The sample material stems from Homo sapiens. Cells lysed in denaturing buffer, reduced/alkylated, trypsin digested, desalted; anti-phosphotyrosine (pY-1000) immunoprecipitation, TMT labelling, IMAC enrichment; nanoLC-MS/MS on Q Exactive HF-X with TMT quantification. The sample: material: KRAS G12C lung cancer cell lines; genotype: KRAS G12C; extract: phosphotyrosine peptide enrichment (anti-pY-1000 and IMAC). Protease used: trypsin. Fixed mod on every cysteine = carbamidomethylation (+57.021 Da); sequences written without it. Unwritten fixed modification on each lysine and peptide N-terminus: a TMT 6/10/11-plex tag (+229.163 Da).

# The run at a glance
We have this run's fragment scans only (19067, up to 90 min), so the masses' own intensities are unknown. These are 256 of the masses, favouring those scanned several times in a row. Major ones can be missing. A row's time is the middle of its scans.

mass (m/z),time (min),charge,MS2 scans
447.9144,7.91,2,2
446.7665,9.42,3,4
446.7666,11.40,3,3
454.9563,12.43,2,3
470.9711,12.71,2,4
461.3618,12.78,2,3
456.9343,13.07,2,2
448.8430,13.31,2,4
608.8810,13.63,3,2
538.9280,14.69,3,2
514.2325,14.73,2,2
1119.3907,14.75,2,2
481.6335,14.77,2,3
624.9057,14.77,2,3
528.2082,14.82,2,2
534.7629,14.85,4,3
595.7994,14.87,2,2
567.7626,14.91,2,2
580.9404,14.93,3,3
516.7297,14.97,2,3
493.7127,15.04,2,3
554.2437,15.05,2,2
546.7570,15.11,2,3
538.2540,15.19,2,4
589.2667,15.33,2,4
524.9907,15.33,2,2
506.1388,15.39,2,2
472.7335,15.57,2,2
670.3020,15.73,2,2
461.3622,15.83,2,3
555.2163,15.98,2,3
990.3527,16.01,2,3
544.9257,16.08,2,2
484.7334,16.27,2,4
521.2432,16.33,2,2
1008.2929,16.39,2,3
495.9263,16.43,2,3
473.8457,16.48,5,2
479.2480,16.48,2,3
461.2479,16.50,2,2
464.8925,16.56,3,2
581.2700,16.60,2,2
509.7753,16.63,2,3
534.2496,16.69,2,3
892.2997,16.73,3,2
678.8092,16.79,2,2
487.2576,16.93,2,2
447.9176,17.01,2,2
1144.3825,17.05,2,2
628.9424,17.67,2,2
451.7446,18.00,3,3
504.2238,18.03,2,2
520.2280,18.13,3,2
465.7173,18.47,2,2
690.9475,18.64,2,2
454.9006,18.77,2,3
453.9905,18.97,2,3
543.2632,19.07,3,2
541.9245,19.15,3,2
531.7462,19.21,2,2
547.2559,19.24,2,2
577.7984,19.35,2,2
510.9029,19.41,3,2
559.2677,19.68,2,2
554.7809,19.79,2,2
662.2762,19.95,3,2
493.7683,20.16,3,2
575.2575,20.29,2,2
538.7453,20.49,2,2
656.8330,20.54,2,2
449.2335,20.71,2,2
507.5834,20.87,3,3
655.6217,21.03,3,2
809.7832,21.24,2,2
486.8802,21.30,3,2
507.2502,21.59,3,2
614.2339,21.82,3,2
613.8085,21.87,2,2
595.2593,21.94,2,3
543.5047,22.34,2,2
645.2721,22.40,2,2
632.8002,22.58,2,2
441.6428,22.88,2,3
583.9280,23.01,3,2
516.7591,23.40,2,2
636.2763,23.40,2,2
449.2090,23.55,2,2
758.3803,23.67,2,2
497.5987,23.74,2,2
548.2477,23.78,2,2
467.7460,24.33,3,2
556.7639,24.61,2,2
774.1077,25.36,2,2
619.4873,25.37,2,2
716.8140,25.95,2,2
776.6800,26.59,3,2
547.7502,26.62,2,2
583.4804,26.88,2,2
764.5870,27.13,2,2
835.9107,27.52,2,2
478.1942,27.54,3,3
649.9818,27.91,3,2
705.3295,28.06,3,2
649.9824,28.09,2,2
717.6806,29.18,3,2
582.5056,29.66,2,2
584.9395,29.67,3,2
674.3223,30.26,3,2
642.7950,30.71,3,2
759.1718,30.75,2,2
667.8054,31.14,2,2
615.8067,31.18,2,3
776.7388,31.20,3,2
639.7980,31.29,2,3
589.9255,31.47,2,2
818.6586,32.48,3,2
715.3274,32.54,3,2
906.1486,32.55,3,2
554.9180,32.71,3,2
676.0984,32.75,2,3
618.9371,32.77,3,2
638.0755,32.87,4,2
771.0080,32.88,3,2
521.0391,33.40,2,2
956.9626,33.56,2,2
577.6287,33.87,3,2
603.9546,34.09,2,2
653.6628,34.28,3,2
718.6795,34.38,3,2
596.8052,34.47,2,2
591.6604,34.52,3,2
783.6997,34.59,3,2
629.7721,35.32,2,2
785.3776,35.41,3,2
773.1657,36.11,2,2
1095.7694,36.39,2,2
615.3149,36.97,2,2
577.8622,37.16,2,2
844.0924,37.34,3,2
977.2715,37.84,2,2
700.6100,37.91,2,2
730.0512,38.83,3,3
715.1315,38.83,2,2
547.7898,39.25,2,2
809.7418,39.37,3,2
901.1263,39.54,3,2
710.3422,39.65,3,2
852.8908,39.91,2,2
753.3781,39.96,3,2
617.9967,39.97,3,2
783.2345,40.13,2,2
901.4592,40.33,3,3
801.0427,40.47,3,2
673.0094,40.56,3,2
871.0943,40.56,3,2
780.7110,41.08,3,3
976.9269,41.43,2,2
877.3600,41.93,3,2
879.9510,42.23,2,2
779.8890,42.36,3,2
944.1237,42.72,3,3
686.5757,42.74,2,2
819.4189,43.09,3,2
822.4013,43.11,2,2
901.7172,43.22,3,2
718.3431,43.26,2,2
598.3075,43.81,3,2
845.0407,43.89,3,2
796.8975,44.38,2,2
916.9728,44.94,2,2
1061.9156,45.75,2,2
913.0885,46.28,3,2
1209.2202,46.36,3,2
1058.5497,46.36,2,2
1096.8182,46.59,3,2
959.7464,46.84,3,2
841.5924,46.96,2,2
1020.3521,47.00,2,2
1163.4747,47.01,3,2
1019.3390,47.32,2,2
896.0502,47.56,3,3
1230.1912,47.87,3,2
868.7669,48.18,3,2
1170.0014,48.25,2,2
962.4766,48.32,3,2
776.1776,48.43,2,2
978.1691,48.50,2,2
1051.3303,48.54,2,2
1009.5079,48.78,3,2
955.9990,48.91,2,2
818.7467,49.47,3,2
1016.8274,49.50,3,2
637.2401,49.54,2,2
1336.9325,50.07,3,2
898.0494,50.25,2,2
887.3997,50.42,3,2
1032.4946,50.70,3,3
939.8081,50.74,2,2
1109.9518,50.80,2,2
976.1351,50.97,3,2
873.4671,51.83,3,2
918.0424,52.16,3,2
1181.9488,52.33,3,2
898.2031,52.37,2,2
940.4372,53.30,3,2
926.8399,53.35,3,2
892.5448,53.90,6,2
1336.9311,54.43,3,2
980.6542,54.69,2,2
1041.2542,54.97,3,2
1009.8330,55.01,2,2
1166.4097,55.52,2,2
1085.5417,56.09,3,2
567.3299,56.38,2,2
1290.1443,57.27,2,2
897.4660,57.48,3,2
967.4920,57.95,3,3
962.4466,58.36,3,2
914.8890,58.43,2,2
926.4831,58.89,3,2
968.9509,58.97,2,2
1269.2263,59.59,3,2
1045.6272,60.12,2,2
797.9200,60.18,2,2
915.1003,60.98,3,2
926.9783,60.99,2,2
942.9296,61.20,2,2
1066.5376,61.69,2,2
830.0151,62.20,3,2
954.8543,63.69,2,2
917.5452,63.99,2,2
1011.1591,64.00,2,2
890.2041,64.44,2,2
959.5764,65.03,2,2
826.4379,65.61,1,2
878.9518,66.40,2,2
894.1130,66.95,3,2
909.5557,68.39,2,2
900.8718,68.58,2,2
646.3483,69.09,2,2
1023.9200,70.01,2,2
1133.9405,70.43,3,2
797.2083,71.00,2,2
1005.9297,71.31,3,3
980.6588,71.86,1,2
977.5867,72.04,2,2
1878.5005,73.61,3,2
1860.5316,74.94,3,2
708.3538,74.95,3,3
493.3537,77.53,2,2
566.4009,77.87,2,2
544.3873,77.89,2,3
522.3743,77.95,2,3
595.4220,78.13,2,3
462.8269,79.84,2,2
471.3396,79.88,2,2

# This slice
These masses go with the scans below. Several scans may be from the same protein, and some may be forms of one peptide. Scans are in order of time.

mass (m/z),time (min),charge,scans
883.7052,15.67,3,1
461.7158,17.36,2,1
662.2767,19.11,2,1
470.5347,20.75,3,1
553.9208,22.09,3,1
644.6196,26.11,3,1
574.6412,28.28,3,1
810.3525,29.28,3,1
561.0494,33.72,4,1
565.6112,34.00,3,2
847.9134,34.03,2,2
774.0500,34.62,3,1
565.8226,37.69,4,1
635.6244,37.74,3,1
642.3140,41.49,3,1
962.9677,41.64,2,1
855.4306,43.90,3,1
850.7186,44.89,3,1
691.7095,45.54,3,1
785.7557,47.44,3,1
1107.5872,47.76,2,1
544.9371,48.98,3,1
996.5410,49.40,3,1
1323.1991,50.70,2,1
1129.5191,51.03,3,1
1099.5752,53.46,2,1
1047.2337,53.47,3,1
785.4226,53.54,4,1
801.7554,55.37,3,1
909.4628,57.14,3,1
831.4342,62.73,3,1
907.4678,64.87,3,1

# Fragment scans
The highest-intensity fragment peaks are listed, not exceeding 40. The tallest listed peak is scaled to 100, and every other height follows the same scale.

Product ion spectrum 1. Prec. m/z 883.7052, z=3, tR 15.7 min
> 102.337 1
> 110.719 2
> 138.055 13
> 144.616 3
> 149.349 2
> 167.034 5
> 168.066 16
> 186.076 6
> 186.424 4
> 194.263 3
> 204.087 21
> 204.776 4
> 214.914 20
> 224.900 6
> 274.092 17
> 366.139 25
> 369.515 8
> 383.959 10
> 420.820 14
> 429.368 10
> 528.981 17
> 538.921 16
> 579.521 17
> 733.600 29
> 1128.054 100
Identified fragments: no ion series assigned
Call: unidentified

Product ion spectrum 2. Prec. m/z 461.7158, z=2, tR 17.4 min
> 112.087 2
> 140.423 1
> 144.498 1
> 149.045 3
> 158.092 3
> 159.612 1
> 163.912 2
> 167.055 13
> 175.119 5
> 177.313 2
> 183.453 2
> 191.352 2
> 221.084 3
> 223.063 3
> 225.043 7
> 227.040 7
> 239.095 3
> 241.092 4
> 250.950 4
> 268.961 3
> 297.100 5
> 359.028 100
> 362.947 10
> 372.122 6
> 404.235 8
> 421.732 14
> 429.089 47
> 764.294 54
Identified fragments: no ion series assigned
Call: none found

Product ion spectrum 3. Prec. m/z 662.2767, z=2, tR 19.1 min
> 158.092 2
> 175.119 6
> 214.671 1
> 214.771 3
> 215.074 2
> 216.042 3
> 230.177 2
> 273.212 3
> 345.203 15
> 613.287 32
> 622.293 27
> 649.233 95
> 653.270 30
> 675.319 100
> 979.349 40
Identified fragments:
- 175.12: y1 +R
- 649.23: y5
- 979.35: y8 +SQD
- 345.20: b1 +D
- 675.32: b4 +SQD
- 158.09: y1-17
- 613.29: p-98(2+)
- 653.27: p-18(2+)
- 216.04: imm(Y(ph))
Call: DSQDGSSY[Phospho]R (highly likely)
Source protein: LIM and SH3 domain protein 1 (LASP1, Q14847)

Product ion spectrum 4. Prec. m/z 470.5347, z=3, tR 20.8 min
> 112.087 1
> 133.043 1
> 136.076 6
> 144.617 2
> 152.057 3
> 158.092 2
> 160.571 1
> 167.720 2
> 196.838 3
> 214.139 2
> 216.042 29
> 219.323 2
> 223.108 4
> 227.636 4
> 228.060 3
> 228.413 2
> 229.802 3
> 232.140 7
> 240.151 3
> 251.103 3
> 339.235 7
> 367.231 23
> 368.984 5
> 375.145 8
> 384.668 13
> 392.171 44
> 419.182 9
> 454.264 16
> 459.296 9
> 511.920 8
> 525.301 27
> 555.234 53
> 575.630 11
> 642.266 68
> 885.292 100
Identified fragments:
- 232.14: y2 +GR
- 392.17: y3 +C
- 555.23: y4 +Y
- 642.27: y5 +S
- 885.29: y6 +Y[Phospho]
- 367.23: b1 +H
- 454.26: b2 +S
- 227.64: b2(2+)
- 525.30: b3 +A
- 384.67: b4(2+) +Y[Phospho]
- 158.09: y1-17
- 375.15: y3-17
- 419.18: b5-18(2+)
- 339.24: a1
- 223.11: int SY-28
- 251.10: int SY
- 112.09: imm(R-17)
- 133.04: imm(C(cam))
- 136.08: imm(Y)
- 216.04: imm(Y(ph))
Call: HSAY[Phospho]SYCGR (almost certain)
Source protein: KN motif and ankyrin repeat domain-containing protein 2 (KANK2, Q63ZY3)

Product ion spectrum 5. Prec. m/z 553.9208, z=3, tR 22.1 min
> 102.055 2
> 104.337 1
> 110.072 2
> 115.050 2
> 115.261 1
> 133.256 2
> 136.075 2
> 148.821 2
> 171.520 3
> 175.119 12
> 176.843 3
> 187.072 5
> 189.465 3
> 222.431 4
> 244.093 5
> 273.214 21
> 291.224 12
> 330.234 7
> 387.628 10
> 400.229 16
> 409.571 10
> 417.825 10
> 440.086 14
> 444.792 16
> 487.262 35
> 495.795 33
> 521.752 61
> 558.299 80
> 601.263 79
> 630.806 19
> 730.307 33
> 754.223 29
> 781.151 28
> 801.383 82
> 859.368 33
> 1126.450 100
Identified fragments:
- 175.12: y1 +R
- 400.23: y3 +PQ
- 487.26: y4 +S
- 558.30: y5 +A
- 801.38: y8 +GGE
- 601.26: b2 +Y[Phospho]Q
- 730.31: b3 +E
- 115.05: int GG
- 187.07: int GE
- 244.09: int GGE
- 102.06: imm(E)
- 136.08: imm(Y)
Call: Y[Phospho]QEQGGEASPQR picked at isotope +1 (almost certain)
Source protein: Drebrin-like protein (DBNL, Q9UJU6)

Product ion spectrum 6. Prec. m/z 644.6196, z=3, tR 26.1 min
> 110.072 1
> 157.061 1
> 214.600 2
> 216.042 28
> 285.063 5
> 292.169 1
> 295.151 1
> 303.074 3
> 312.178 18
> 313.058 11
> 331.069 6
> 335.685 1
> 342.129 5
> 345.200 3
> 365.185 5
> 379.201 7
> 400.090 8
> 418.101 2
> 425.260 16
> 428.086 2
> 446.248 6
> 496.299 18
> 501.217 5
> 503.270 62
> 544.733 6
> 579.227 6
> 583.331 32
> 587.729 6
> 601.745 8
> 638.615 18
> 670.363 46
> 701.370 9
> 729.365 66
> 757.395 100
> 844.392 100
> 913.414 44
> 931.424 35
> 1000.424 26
Identified fragments: no ion series assigned
Call: unassigned

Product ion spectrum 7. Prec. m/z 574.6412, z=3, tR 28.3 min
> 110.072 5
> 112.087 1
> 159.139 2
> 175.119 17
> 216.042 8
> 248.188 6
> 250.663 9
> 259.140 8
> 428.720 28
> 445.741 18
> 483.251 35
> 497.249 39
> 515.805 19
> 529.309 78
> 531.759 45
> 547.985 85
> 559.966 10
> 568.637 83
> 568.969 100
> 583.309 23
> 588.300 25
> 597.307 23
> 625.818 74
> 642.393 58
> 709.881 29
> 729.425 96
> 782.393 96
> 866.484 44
Identified fragments:
- 175.12: y1 +R
- 529.31: y5
- 642.39: y6 +L
- 729.43: y7 +S
- 866.48: y8 +H
- 250.66: b2(2+) +NR
- 428.72: b4(2+) +LY[Phospho]
- 497.25: b5(2+) +H
- 597.31: b7(2+) +SL
- 625.82: b8(2+) +G
- 259.14: y2-17
- 531.76: b6-18(2+)
- 588.30: b7-18(2+)
- 568.64: p-18(3+)
- 568.97: p-17(3+)
- 110.07: imm(H)
- 112.09: imm(R-17)
- 216.04: imm(Y(ph))
Call: NRLY[Phospho]HSLGPVTR (almost certain)
Source protein: Ras-specific guanine nucleotide-releasing factor RalGPS2 (RALGPS2, Q86X27)

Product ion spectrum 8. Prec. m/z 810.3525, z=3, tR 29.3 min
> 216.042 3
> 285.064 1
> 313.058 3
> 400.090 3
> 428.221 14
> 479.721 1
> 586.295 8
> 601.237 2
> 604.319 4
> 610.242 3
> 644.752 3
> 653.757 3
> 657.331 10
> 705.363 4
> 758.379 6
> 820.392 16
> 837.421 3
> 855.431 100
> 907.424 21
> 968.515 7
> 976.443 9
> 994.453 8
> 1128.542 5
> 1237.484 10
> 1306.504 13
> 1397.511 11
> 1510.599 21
Identified fragments:
- 604.32: b4
- 705.36: b5 +T
- 820.39: b6 +D
- 907.42: b7 +S
- 994.45: b8 +S
- 1237.48: b9 +Y[Phospho]
- 1397.51: b10 +C
- 1510.60: b11 +I
- 428.22: y4-18
- 586.30: y6-64
- 657.33: y7-64
- 758.38: y8-64
- 855.43: y9-64
- 968.52: y10-64
- 1128.54: y11-64
- 976.44: b8-18
- 216.04: imm(Y(ph))
Call: TASDTDSSY[Phospho]CIPTAGM[Oxidation]SPSR (more likely than not); else TASDTDSSYCIPTAGM[Oxidation]S[Phospho]PSR (less likely)
Source protein: GRB2-associated-binding protein 1 (GAB1, Q13480)

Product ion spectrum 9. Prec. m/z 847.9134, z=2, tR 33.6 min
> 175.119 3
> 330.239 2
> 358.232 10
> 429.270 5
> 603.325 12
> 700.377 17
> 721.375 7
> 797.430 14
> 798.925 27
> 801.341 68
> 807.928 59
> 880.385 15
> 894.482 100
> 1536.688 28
Identified fragments:
- 175.12: y1 +R
- 603.33: y5
- 700.38: y6 +P
- 797.43: y7 +P
- 894.48: y8 +P
- 358.23: b1 +Q
- 429.27: b2 +A
- 801.34: b4 +Y[Phospho]E
- 880.39: b5-18
- 798.93: p-98(2+)
Call: QAY[Phospho]EPPPPPAYR (almost certain)
Source protein: Thyroid receptor-interacting protein 6 (TRIP6, Q15654)

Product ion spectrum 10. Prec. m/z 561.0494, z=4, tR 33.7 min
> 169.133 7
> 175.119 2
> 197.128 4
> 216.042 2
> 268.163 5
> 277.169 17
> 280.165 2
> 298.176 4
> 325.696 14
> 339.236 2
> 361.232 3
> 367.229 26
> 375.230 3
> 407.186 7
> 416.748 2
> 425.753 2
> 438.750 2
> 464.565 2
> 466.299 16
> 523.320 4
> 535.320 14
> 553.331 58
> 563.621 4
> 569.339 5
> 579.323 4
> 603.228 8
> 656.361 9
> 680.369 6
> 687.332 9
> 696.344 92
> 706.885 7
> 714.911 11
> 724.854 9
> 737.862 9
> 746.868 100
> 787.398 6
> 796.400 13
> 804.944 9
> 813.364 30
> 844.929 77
Identified fragments:
- 175.12: y1 +R
- 603.23: y4 +Y[Phospho]AN
- 813.36: y6 +PI
- 407.19: y6(2+)
- 696.34: y11(2+)
- 464.57: y11(3+)
- 746.87: y12(2+) +T
- 796.40: y13(2+) +V
- 844.93: y14(2+) +P
- 563.62: y14(3+)
- 367.23: b1 +H
- 466.30: b2 +V
- 553.33: b3 +S
- 277.17: b3(2+)
- 325.70: b4(2+) +P
- 375.23: b5(2+) +V
- 425.75: b6(2+) +T
- 714.91: b11(2+)
- 737.86: y12-18(2+)
- 787.40: y13-18(2+)
- 535.32: b3-18
- 268.16: b3-18(2+)
- 416.75: b6-18(2+)
- 339.24: a1
- 169.13: int PV-28
- 197.13: int PV
- 280.17: int PVT-18
- 298.18: int PVT
- 579.32: int PPREV
- 216.04: imm(Y(ph))
Call: HVSPVTPPREVPIY[Phospho]ANR (almost certain)
Source protein: Disintegrin and metalloproteinase domain-containing protein 9 (ADAM9, Q13443)

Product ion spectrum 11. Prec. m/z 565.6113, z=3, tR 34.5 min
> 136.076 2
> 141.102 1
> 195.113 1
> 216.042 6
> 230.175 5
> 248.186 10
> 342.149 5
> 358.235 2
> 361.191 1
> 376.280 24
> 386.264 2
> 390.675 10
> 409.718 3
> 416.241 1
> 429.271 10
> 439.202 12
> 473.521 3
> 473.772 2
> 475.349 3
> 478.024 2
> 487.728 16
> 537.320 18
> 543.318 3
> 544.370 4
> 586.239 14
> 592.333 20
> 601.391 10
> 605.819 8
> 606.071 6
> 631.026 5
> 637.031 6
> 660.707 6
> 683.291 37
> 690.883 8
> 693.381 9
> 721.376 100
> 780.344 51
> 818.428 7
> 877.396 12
Identified fragments:
- 586.24: y4
- 683.29: y5 +P
- 342.15: y5(2+)
- 780.34: y6 +P
- 390.68: y6(2+)
- 877.40: y7 +P
- 439.20: y7(2+)
- 487.73: y8(2+) +P
- 429.27: b2 +QA
- 592.33: b3 +Y
- 721.38: b4 +E
- 818.43: b5 +P
- 693.38: a4
- 195.11: int PP
- 136.08: imm(Y)
- 216.04: imm(Y(ph))
Call: QAYEPPPPPAY[Phospho]R (almost certain)
Source protein: Thyroid receptor-interacting protein 6 (TRIP6, Q15654)

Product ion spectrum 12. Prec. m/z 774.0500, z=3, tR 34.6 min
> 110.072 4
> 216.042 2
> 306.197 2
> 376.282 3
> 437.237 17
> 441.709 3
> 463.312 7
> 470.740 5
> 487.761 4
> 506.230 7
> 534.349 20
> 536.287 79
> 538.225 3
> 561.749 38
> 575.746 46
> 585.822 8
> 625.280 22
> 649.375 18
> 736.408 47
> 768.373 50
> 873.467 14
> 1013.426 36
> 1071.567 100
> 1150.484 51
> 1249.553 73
Identified fragments:
- 463.31: y2 +SK
- 534.35: y3 +A
- 649.38: y4 +D
- 736.41: y5 +S
- 873.47: y6 +H
- 437.24: y6(2+)
- 487.76: y7(2+) +T
- 1071.57: y8 +P
- 536.29: y8(2+)
- 585.82: y9(2+) +V
- 1013.43: b5
- 1150.48: b6 +H
- 575.75: b6(2+)
- 1249.55: b7 +V
- 625.28: b7(2+)
- 768.37: p-17(3+)
- 538.23: int PTHSD
- 110.07: imm(H)
- 216.04: imm(Y(ph))
Call: Y[Phospho]TEFYHVPTHSDASK (about even); else YTEFY[Phospho]HVPTHSDASK (about even)
Source protein: PDZ and LIM domain protein 5 (PDLIM5, Q96HC4)

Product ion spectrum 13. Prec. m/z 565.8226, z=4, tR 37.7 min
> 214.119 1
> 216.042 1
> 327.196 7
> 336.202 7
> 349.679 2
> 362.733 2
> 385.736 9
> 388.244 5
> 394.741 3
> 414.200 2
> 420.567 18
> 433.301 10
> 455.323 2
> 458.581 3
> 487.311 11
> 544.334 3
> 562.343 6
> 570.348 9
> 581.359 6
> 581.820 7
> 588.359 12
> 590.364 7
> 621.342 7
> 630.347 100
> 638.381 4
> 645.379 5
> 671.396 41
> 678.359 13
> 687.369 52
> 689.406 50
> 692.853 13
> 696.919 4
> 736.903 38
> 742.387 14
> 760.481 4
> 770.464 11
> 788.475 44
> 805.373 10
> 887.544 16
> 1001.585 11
Identified fragments:
- 433.30: y2 +GK
- 562.34: y3 +E
- 805.37: y4 +Y[Phospho]
- 581.82: y5(2+) +K
- 630.35: y6(2+) +P
- 420.57: y6(3+)
- 687.37: y7(2+) +N
- 458.58: y7(3+)
- 736.90: y8(2+) +V
- 388.24: b2 +SA
- 487.31: b3 +V
- 588.36: b4 +T
- 689.41: b5 +T
- 788.48: b6 +V
- 887.54: b7 +V
- 1001.59: b8 +N
- 544.33: y3-18
- 621.34: y6-18(2+)
- 678.36: y7-18(2+)
- 570.35: b4-18
- 671.40: b5-18
- 770.46: b6-18
- 760.48: a6
- 214.12: int VN
- 455.32: int PK
- 216.04: imm(Y(ph))
Call: SAVTTVVNPKY[Phospho]EGK (almost certain)
Source protein: Integrin beta-1 (ITGB1, P05556)

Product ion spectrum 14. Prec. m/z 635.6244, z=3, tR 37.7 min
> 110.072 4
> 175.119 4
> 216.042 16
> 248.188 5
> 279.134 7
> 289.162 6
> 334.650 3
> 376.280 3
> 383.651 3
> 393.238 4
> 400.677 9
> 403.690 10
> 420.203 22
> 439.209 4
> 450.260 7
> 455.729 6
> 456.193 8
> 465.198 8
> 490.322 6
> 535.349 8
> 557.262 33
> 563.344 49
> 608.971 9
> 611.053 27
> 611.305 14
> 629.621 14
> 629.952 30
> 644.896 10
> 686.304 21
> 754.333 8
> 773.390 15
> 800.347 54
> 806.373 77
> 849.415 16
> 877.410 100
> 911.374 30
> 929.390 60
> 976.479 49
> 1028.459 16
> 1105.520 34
Identified fragments:
- 175.12: y1 +R
- 289.16: y2 +N
- 420.20: y3 +M
- 557.26: y4 +H
- 279.13: y4(2+)
- 686.30: y5 +E
- 800.35: y6 +N
- 400.68: y6(2+)
- 929.39: y7 +E
- 465.20: y7(2+)
- 1028.46: y8 +V
- 393.24: b1 +Y
- 450.26: b2 +G
- 563.34: b3 +I
- 806.37: b4 +Y[Phospho]
- 877.41: b5 +A
- 976.48: b6 +V
- 1105.52: b7 +E
- 334.65: y5-18(2+)
- 911.37: y7-18
- 456.19: y7-18(2+)
- 535.35: a3
- 849.42: a5
- 629.62: p-18(3+)
- 629.95: p-17(3+)
- 110.07: imm(H)
- 216.04: imm(Y(ph))
Call: YGIY[Phospho]AVENEHMNR (almost certain)
Source protein: Vesicle transport through interaction with t-SNAREs homolog 1B (VTI1B, Q9UEU0)

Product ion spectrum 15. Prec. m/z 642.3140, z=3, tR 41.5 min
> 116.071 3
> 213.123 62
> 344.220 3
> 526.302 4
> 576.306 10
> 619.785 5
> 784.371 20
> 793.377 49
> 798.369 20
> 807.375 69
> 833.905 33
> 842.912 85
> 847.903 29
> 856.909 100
Identified fragments:
- 116.07: y1 +P
- 213.12: y2 +P
- 576.31: b3 +NMT
- 807.38: b11(2+)
- 856.91: b12(2+) +V
- 619.79: b8-18(2+)
- 798.37: b11-18(2+)
- 847.90: b12-18(2+)
Call: NMTPY[Phospho]RSPPPYVPP (more likely than not); else NMTPYRSPPPY[Phospho]VPP (less likely)
Source protein: Dystroglycan 1 (DAG1, Q14118)

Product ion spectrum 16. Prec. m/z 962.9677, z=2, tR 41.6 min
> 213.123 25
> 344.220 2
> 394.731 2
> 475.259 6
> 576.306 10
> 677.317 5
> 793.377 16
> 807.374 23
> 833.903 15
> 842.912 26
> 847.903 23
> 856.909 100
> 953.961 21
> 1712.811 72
Identified fragments:
- 213.12: y2 +PP
- 475.26: b2 +NM
- 576.31: b3 +T
- 677.32: b9(2+)
- 807.37: b11(2+) +PY
- 1712.81: b12 +V
- 856.91: b12(2+)
- 847.90: b12-18(2+)
- 953.96: p-18(2+)
Call: NMTPY[Phospho]RSPPPYVPP (more likely than not); else NMTPYRSPPPY[Phospho]VPP (less likely)
Source protein: Dystroglycan 1 (DAG1, Q14118)

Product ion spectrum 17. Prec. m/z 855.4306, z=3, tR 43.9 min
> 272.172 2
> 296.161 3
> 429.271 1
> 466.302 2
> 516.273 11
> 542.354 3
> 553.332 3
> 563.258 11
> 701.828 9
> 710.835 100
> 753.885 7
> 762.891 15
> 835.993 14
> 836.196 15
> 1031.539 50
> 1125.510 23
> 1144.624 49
Identified fragments:
- 272.17: y2 +PR
- 1125.51: y9
- 563.26: y9(2+)
- 710.84: y12(2+) +PPT
- 466.30: b2 +HV
- 553.33: b3 +S
- 1031.54: b7
- 516.27: b7(2+)
- 1144.62: b8 +I
- 701.83: y12-18(2+)
- 296.16: int PPT
Call: HVSISYDIPPTPGNTY[Phospho]QIPR (highly likely)
Source protein: GRB2-associated-binding protein 1 (GAB1, Q13480)

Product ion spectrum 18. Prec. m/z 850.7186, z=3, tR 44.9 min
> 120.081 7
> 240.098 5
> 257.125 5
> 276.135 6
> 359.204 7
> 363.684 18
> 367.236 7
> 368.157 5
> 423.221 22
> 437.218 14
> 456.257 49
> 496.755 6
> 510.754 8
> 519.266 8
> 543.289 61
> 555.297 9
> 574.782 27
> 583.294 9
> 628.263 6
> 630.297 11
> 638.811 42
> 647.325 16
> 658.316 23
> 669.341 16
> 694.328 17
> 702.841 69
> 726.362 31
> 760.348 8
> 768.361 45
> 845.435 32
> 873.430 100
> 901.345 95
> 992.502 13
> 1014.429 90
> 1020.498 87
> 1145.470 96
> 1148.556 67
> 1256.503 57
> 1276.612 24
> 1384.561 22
Identified fragments:
- 359.20: y3 +PSR
- 456.26: y4 +P
- 543.29: y5 +S
- 658.32: y6 +D
- 901.35: y7 +Y[Phospho]
- 1014.43: y8 +I
- 1145.47: y9 +M
- 367.24: b1 +H
- 555.30: b3 +GM
- 669.34: b4 +N
- 726.36: b5 +G
- 363.68: b5(2+)
- 873.43: b6 +F
- 437.22: b6(2+)
- 1020.50: b7 +F
- 510.75: b7(2+)
- 1148.56: b8 +Q
- 574.78: b8(2+)
- 1276.61: b9 +Q
- 638.81: b9(2+)
- 702.84: b10(2+) +Q
- 768.36: b11(2+) +M
- 1256.50: y10-17
- 628.26: y10-18(2+)
- 1384.56: y11-17
- 630.30: b9-17(2+)
- 694.33: b10-17(2+)
- 845.44: a6
- 992.50: a7
- 257.13: int QQ
- 276.14: int FQ
- 120.08: imm(F)
Call: HGMNGFFQQQMIY[Phospho]DSPPSR picked at isotope +1 (almost certain)
Source protein: GRB2-associated-binding protein 1 (GAB1, Q13480)

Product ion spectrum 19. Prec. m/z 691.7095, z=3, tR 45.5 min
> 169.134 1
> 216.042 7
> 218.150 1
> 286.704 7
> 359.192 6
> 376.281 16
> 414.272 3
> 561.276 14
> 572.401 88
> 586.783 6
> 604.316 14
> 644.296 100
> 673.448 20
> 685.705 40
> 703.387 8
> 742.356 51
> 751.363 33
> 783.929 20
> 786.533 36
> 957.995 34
Identified fragments:
- 376.28: y1 +K
- 572.40: y3 +PV
- 286.70: y3(2+)
- 673.45: y4 +T
- 786.53: y5 +L
- 561.28: b3 +ESD
- 359.19: b4(2+) +R
- 586.78: b7(2+) +VY[Phospho]L
- 644.30: b8(2+) +D
- 751.36: b10(2+) +LT
- 742.36: b10-18(2+)
- 685.71: p-18(3+)
- 216.04: imm(Y(ph))
Call: ESDRVY[Phospho]LDLTPVK (almost certain)
Source protein: Actin filament-associated protein 1-like 2 (AFAP1L2, Q8N4X5)

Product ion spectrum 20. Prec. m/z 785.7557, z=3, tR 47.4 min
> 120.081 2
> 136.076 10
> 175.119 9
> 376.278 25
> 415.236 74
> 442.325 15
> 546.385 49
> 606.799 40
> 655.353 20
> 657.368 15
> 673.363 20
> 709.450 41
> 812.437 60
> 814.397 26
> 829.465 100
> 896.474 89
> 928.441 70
Identified fragments:
- 175.12: y1 +R
- 829.47: y8
- 415.24: y8(2+)
- 657.37: y13(2+)
- 442.33: b2 +LV
- 814.40: b4 +Y[Phospho]E
- 928.44: b5 +N
- 812.44: y8-17
- 136.08: imm(Y)
Call: LVY[Phospho]ENINGLSIPSASGVRR picked at isotope +1 (highly likely)
Source protein: Fibroblast growth factor receptor substrate 2 (FRS2, Q8WU20)

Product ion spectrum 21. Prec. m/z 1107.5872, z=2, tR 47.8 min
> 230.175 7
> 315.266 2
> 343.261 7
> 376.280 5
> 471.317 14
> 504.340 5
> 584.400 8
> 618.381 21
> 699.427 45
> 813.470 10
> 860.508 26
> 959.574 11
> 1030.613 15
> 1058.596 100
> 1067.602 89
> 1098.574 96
Identified fragments:
- 376.28: y1 +K
- 504.34: y2 +Q
- 618.38: y3 +N
- 860.51: y5 +LE
- 959.57: y6 +V
- 1030.61: y7 +A
- 471.32: b2 +LQ
- 584.40: b3 +L
- 699.43: b4 +D
- 813.47: b5 +N
- 1058.60: p-98(2+)
- 1098.57: p-18(2+)
Call: LQLDNQY[Phospho]AVLENQK (almost certain)
Source protein: Protein CDV3 homolog (CDV3, Q9UKY7)

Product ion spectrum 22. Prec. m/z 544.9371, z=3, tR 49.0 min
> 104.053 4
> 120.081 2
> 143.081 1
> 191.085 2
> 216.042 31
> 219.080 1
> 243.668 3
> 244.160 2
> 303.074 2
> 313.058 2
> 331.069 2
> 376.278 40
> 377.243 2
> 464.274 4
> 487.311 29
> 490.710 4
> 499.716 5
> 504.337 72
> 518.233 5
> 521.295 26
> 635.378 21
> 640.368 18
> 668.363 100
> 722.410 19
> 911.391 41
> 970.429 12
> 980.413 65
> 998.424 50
Identified fragments:
- 376.28: y1 +K
- 504.34: y2 +Q
- 635.38: y3 +M
- 722.41: y4 +S
- 377.24: b1 +F
- 464.27: b2 +S
- 521.30: b3 +G
- 668.36: b4 +F
- 911.39: b5 +Y[Phospho]
- 998.42: b6 +S
- 487.31: y2-17
- 244.16: y2-17(2+)
- 980.41: b6-18
- 640.37: a4
- 970.43: a6
- 191.09: int SM-28
- 219.08: int SM
- 303.07: int Y[Phospho]S-28
- 313.06: int Y[Phospho]S-18
- 331.07: int Y[Phospho]S
- 104.05: imm(M)
- 120.08: imm(F)
- 216.04: imm(Y(ph))
Call: FSGFY[Phospho]SMQK (almost certain)
Source protein: Cysteine-rich motor neuron 1 protein (CRIM1, Q9NZV1)

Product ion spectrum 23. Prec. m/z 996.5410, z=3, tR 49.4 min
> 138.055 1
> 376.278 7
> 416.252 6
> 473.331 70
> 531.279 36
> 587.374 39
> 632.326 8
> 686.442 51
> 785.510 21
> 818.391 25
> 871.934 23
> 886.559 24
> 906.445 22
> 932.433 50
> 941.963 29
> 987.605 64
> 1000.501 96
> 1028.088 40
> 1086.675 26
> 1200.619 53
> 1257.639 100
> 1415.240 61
Identified fragments:
- 376.28: y1 +K
- 473.33: y2 +P
- 587.37: y3 +N
- 686.44: y4 +V
- 785.51: y5 +V
- 886.56: y6 +T
- 987.61: y7 +T
- 1086.68: y8 +V
- 1028.09: y14(2+)
- 416.25: b1 +W
- 531.28: b2 +D
- 632.33: b3 +T
- 818.39: b5 +GE
- 932.43: b6 +N
- 871.93: b10(2+)
- 1000.50: b13(2+) +SAV
- 1200.62: b17(2+)
- 1257.64: b18(2+) +N
- 906.45: b11-18(2+)
- 941.96: b12-18(2+)
Call: WDTGENPIY[Phospho]KSAVTTVVNPK picked at isotope +1 (almost certain)
Source protein: Integrin beta-1 (ITGB1, P05556)

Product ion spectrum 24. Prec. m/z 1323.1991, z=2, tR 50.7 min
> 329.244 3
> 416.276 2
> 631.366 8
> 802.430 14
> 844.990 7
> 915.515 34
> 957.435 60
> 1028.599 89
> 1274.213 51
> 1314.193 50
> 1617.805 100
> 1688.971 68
Identified fragments:
- 957.44: y8
- 1617.81: y15
- 329.24: b1 +V
- 416.28: b2 +S
- 631.37: b4 +SQ
- 802.43: b6 +GN
- 915.52: b7 +L
- 1028.60: b8 +I
- 1688.97: b15
- 844.99: b15(2+)
- 1274.21: p-98(2+)
- 1314.19: p-18(2+)
Call: VSSQGNLIPARPAPAPPLY[Phospho]SSLT (highly likely)
Source protein: Disintegrin and metalloproteinase domain-containing protein 9 (ADAM9, Q13443)

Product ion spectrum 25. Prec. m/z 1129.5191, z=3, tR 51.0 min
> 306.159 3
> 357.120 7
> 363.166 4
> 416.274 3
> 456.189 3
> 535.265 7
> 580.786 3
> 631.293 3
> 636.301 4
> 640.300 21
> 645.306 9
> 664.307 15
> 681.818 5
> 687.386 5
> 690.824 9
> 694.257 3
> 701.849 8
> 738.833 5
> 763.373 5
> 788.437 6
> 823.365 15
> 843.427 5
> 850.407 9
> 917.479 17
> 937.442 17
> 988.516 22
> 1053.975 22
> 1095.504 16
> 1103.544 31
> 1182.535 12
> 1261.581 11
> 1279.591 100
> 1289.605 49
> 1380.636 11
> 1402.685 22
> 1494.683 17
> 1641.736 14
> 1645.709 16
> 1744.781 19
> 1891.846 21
Identified fragments:
- 306.16: y2 +MR
- 535.27: y4 +TQ
- 664.31: y5 +E
- 763.37: y6 +V
- 850.41: y7 +S
- 937.44: y8 +S
- 1095.50: y10 +GT
- 1182.54: y11 +S
- 1279.59: y12 +P
- 640.30: y12(2+)
- 1380.64: y13 +T
- 690.82: y13(2+)
- 1494.68: y14 +N
- 1641.74: y15 +F
- 416.27: b2 +VS
- 687.39: b5 +PSS
- 788.44: b6 +T
- 917.48: b7 +E
- 988.52: b8 +A
- 1103.54: b9 +D
- 1289.61: b11 +GE
- 1402.69: b12 +L
- 1645.71: b13 +Y[Phospho]
- 1744.78: b14 +V
- 1891.85: b15 +F
- 1261.58: y12-18
- 631.29: y12-18(2+)
- 681.82: y13-18(2+)
- 738.83: y14-18(2+)
- 357.12: int LY[Phospho]
- 363.17: int FNT
- 456.19: int LY[Phospho]V
Call: VSPSSTEADGELY[Phospho]VFNTPSGTSSVETQMR picked at isotope +1 (almost certain)
Source protein: GRB2-associated-binding protein 1 (GAB1, Q13480)

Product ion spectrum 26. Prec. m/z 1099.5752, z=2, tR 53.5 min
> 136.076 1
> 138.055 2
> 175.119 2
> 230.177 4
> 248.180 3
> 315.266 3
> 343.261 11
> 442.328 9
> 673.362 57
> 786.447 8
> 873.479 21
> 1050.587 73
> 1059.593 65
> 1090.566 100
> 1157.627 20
Identified fragments:
- 175.12: y1 +R
- 673.36: y7
- 786.45: y8 +I
- 873.48: y9 +S
- 1157.63: y12 +NGL
- 1050.59: p-98(2+)
- 1090.57: p-18(2+)
- 136.08: imm(Y)
Call: LVY[Phospho]ENINGLSIPSASGVR (highly likely)
Source protein: Fibroblast growth factor receptor substrate 2 (FRS2, Q8WU20)

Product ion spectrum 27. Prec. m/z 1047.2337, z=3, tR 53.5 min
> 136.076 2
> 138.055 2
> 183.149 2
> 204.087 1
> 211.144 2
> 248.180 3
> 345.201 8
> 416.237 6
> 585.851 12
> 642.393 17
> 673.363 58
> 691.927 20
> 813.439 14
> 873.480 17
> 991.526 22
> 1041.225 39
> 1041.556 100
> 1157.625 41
Identified fragments:
- 673.36: y7
- 873.48: y9 +SI
- 1157.63: y12 +NGL
- 345.20: b1 +D
- 416.24: b2 +A
- 813.44: b6
- 585.85: b7(2+) +K
- 642.39: b8(2+) +L
- 691.93: b9(2+) +V
- 991.53: b13(2+)
- 1041.23: p-17(3+)
- 183.15: int IP-28
- 211.14: int IP
- 136.08: imm(Y)
- 1041.56: p-17(3+) M+1
Call: DAPSVNKLVY[Phospho]ENINGLSIPSASGVR picked at isotope +1 (highly likely)
Source protein: Fibroblast growth factor receptor substrate 2 (FRS2, Q8WU20)

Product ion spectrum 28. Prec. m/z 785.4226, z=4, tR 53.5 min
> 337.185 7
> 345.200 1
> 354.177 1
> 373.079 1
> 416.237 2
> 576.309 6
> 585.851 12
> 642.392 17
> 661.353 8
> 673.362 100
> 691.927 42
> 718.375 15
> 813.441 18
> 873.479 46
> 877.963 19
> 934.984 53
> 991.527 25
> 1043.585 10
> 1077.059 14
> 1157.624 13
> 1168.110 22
Against scan 26, this peptide measures about 940.53 Da heavier. Shared peaks include that scan's y7, y9 and y12.
Identified fragments:
- 576.31: y6
- 673.36: y7 +P
- 337.19: y7(2+)
- 873.48: y9 +SI
- 1043.59: y11 +GL
- 1157.62: y12 +N
- 345.20: b1 +D
- 416.24: b2 +A
- 813.44: b6
- 585.85: b7(2+) +K
- 642.39: b8(2+) +L
- 691.93: b9(2+) +V
- 877.96: b11(2+) +Y[Phospho]E
- 934.98: b12(2+) +N
- 991.53: b13(2+) +I
- 1077.06: b15(2+) +NG
- 1168.11: b17-18(2+)
- 373.08: int Y[Phospho]E
Call: DAPSVNKLVY[Phospho]ENINGLSIPSASGVR (almost certain)
Source protein: Fibroblast growth factor receptor substrate 2 (FRS2, Q8WU20)

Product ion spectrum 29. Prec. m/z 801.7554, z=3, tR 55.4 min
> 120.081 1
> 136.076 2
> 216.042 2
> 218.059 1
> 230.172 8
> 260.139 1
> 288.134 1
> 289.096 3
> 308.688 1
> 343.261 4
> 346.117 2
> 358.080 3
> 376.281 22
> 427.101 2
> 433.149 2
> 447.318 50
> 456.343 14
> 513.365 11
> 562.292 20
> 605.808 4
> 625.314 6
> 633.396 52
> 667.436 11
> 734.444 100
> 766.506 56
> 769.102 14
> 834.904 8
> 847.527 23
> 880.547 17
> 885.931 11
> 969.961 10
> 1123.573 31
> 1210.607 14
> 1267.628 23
Identified fragments:
- 376.28: y1 +K
- 447.32: y2 +A
- 633.40: y3 +W
- 734.44: y4 +T
- 847.53: y5 +I
- 343.26: b1 +L
- 456.34: b2 +L
- 513.37: b3 +G
- 667.44: b5 +PG
- 766.51: b6 +V
- 880.55: b7 +N
- 1123.57: b8 +Y[Phospho]
- 1210.61: b9 +S
- 1267.63: b10 +G
- 308.69: y3-17(2+)
- 218.06: int GC
- 260.14: int TW-28
- 288.13: int TW
- 289.10: int CQ
- 346.12: int GCQ
- 358.08: int NY[Phospho]
- 433.15: int SGCQ
- 136.08: imm(Y)
- 216.04: imm(Y(ph))
- 230.17: intact tag
Call: LLGPGVNY[Phospho]SGCQITWAK picked at isotope +1 (almost certain)
Source protein: Signal transducer and activator of transcription 3 (STAT3, P40763)

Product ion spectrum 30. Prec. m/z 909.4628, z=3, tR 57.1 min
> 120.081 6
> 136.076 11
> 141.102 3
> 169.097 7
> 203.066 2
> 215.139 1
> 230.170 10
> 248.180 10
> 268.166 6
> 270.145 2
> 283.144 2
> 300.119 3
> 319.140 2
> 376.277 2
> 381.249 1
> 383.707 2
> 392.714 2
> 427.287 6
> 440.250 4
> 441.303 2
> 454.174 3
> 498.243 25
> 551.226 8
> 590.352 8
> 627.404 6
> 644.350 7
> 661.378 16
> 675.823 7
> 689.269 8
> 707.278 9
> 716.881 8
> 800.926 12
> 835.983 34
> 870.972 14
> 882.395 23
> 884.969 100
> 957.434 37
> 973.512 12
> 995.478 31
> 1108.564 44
Identified fragments:
- 957.43: y8
- 882.40: b6
- 995.48: b7 +L
- 1108.56: b8 +I
- 716.88: b11(2+) +PAR
- 800.93: b13(2+) +PA
- 884.97: b15(2+) +PA
- 215.14: y2-18
- 835.98: b15-98(2+)
- 973.51: b17-17(2+)
- 141.10: int PA-28
- 169.10: int PA
- 454.17: int PLY[Phospho]
- 551.23: int PPLY[Phospho]
- 136.08: imm(Y)
- 230.17: intact tag
Call: VS[Phospho]SQGNLIPARPAPAPPLY[Phospho]SSLT picked at isotope +1 (about even); else VSS[Phospho]QGNLIPARPAPAPPLY[Phospho]SSLT picked at isotope +1 (about even)
Source protein: Disintegrin and metalloproteinase domain-containing protein 9 (ADAM9, Q13443)

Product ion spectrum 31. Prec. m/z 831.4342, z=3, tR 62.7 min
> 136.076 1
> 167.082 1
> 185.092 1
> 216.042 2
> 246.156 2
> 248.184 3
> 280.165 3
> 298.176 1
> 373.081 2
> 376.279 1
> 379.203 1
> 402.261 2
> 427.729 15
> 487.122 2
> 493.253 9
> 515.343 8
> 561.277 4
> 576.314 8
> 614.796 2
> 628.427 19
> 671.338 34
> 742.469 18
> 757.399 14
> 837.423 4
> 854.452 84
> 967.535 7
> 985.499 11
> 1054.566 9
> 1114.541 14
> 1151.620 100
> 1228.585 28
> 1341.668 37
Identified fragments:
- 246.16: y2 +AR
- 561.28: y4 +WE
- 757.40: y6 +PV
- 379.20: y6(2+)
- 854.45: y7 +P
- 427.73: y7(2+)
- 967.54: y8 +L
- 1054.57: y9 +S
- 1151.62: y10 +P
- 576.31: y10(2+)
- 515.34: b3 +TAL
- 628.43: b4 +L
- 742.47: b5 +N
- 985.50: b6 +Y[Phospho]
- 1114.54: b7 +E
- 1228.59: b8 +N
- 1341.67: b9 +L
- 837.42: y7-17
- 167.08: int PS-18
- 185.09: int PS
- 280.17: int LPS-18
- 298.18: int LPS
- 373.08: int Y[Phospho]E
- 487.12: int NY[Phospho]E
- 136.08: imm(Y)
- 216.04: imm(Y(ph))
Call: TALLNY[Phospho]ENLPSLPPVWEAR (almost certain)
Source protein: Fibroblast growth factor receptor substrate 2 (FRS2, Q8WU20)

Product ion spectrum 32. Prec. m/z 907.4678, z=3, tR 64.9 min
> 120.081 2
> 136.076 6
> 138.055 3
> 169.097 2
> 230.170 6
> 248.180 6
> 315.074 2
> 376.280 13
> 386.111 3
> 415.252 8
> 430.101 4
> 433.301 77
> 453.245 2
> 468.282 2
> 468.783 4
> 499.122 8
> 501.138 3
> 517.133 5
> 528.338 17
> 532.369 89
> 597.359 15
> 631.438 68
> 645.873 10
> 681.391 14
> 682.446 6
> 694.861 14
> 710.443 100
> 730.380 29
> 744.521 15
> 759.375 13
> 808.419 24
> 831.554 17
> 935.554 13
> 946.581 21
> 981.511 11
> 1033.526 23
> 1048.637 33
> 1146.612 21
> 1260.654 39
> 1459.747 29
Identified fragments:
- 376.28: y1 +K
- 433.30: y2 +G
- 532.37: y3 +V
- 631.44: y4 +V
- 744.52: y5 +L
- 831.55: y6 +S
- 946.58: y7 +D
- 730.38: y11(2+)
- 415.25: b2 +NA
- 528.34: b3 +I
- 808.42: b5 +S[Phospho]L
- 1033.53: b7 +PQ
- 1146.61: b8 +L
- 1260.65: b9 +N
- 1459.75: b11 +QA
- 597.36: b4-98
- 710.44: b5-98
- 935.55: b7-98
- 1048.64: b8-98
- 315.07: int AY[Phospho]
- 386.11: int AAY[Phospho]
- 430.10: int AY[Phospho]D
- 453.25: int PQLN
- 501.14: int AAY[Phospho]D
- 517.13: int AY[Phospho]DS
- 136.08: imm(Y)
- 230.17: intact tag
Call: NAIS[Phospho]LPQLNQAAY[Phospho]DSLVVGK picked at isotope +1 (almost certain)
Source protein: Cdc42 effector protein 1 (CDC42EP1, Q00587)

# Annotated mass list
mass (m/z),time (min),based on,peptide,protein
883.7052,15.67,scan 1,unknown,-
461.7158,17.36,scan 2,unknown,-
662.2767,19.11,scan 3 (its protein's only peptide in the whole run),DSQDGSSY[Phospho]R,LASP1 (rests on one peptide)
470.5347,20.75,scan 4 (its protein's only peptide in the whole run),HSAY[Phospho]SYCGR,KANK2 (rests on one peptide)
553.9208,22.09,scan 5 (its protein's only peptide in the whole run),Y[Phospho]QEQGGEASPQR picked at isotope +1,DBNL (rests on one peptide)
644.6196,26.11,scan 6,unknown,-
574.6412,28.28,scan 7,NRLY[Phospho]HSLGPVTR,RALGPS2
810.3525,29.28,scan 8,TASDTDSSY[Phospho]CIPTAGM[Oxidation]SPSR (site uncertain),GAB1
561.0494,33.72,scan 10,HVSPVTPPREVPIY[Phospho]ANR,ADAM9
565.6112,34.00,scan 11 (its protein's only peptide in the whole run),QAYEPPPPPAY[Phospho]R,TRIP6 (rests on one peptide)
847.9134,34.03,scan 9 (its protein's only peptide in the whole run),QAY[Phospho]EPPPPPAYR,TRIP6 (rests on one peptide)
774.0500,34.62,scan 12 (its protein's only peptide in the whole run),Y[Phospho]TEFYHVPTHSDASK (site uncertain),PDLIM5 (rests on one peptide)
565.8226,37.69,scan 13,SAVTTVVNPKY[Phospho]EGK,ITGB1
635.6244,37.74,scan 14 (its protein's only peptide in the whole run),YGIY[Phospho]AVENEHMNR,VTI1B (rests on one peptide)
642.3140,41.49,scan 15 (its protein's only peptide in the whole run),NMTPY[Phospho]RSPPPYVPP (site uncertain),DAG1 (rests on one peptide)
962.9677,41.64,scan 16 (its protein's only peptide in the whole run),NMTPY[Phospho]RSPPPYVPP (site uncertain),DAG1 (rests on one peptide)
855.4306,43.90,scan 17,HVSISYDIPPTPGNTY[Phospho]QIPR,GAB1
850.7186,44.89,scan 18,HGMNGFFQQQMIY[Phospho]DSPPSR picked at isotope +1,GAB1
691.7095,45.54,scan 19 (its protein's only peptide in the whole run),ESDRVY[Phospho]LDLTPVK,AFAP1L2 (rests on one peptide)
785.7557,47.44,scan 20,LVY[Phospho]ENINGLSIPSASGVRR picked at isotope +1,FRS2
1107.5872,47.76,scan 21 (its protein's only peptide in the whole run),LQLDNQY[Phospho]AVLENQK,CDV3 (rests on one peptide)
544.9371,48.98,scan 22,FSGFY[Phospho]SMQK,CRIM1
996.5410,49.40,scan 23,WDTGENPIY[Phospho]KSAVTTVVNPK picked at isotope +1,ITGB1
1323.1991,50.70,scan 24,VSSQGNLIPARPAPAPPLY[Phospho]SSLT,ADAM9
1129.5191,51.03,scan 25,VSPSSTEADGELY[Phospho]VFNTPSGTSSVETQMR picked at isotope +1,GAB1
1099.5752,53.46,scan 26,LVY[Phospho]ENINGLSIPSASGVR,FRS2
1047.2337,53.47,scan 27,DAPSVNKLVY[Phospho]ENINGLSIPSASGVR picked at isotope +1,FRS2
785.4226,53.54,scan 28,DAPSVNKLVY[Phospho]ENINGLSIPSASGVR,FRS2
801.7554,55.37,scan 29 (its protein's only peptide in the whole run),LLGPGVNY[Phospho]SGCQITWAK picked at isotope +1,STAT3 (rests on one peptide)
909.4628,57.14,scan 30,VS[Phospho]SQGNLIPARPAPAPPLY[Phospho]SSLT picked at isotope +1 (site uncertain),ADAM9
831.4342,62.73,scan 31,TALLNY[Phospho]ENLPSLPPVWEAR,FRS2
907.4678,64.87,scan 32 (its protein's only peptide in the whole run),NAIS[Phospho]LPQLNQAAY[Phospho]DSLVVGK picked at isotope +1,CDC42EP1 (rests on one peptide)

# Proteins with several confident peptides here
- Scans 8, 17, 18 and 25: 4 peptides of GRB2-associated-binding protein 1 (GAB1, Q13480). These scans cover residues 230-248, 273-321 and 365-384 of its 694 residues.
- Scans 10, 24 and 30: 2 peptides of Disintegrin and metalloproteinase domain-containing protein 9 (ADAM9, Q13443). These scans cover residues 756-772 and 797-819 of its 819 residues.
- Scans 13 and 23: 2 peptides of Integrin beta-1 (ITGB1, P05556). These scans cover residues 775-798 of its 798 residues.
- Scans 20, 26, 27, 28 and 31: 4 peptides of Fibroblast growth factor receptor substrate 2 (FRS2, Q8WU20). These scans cover residues 297-322 and 344-362 of its 508 residues.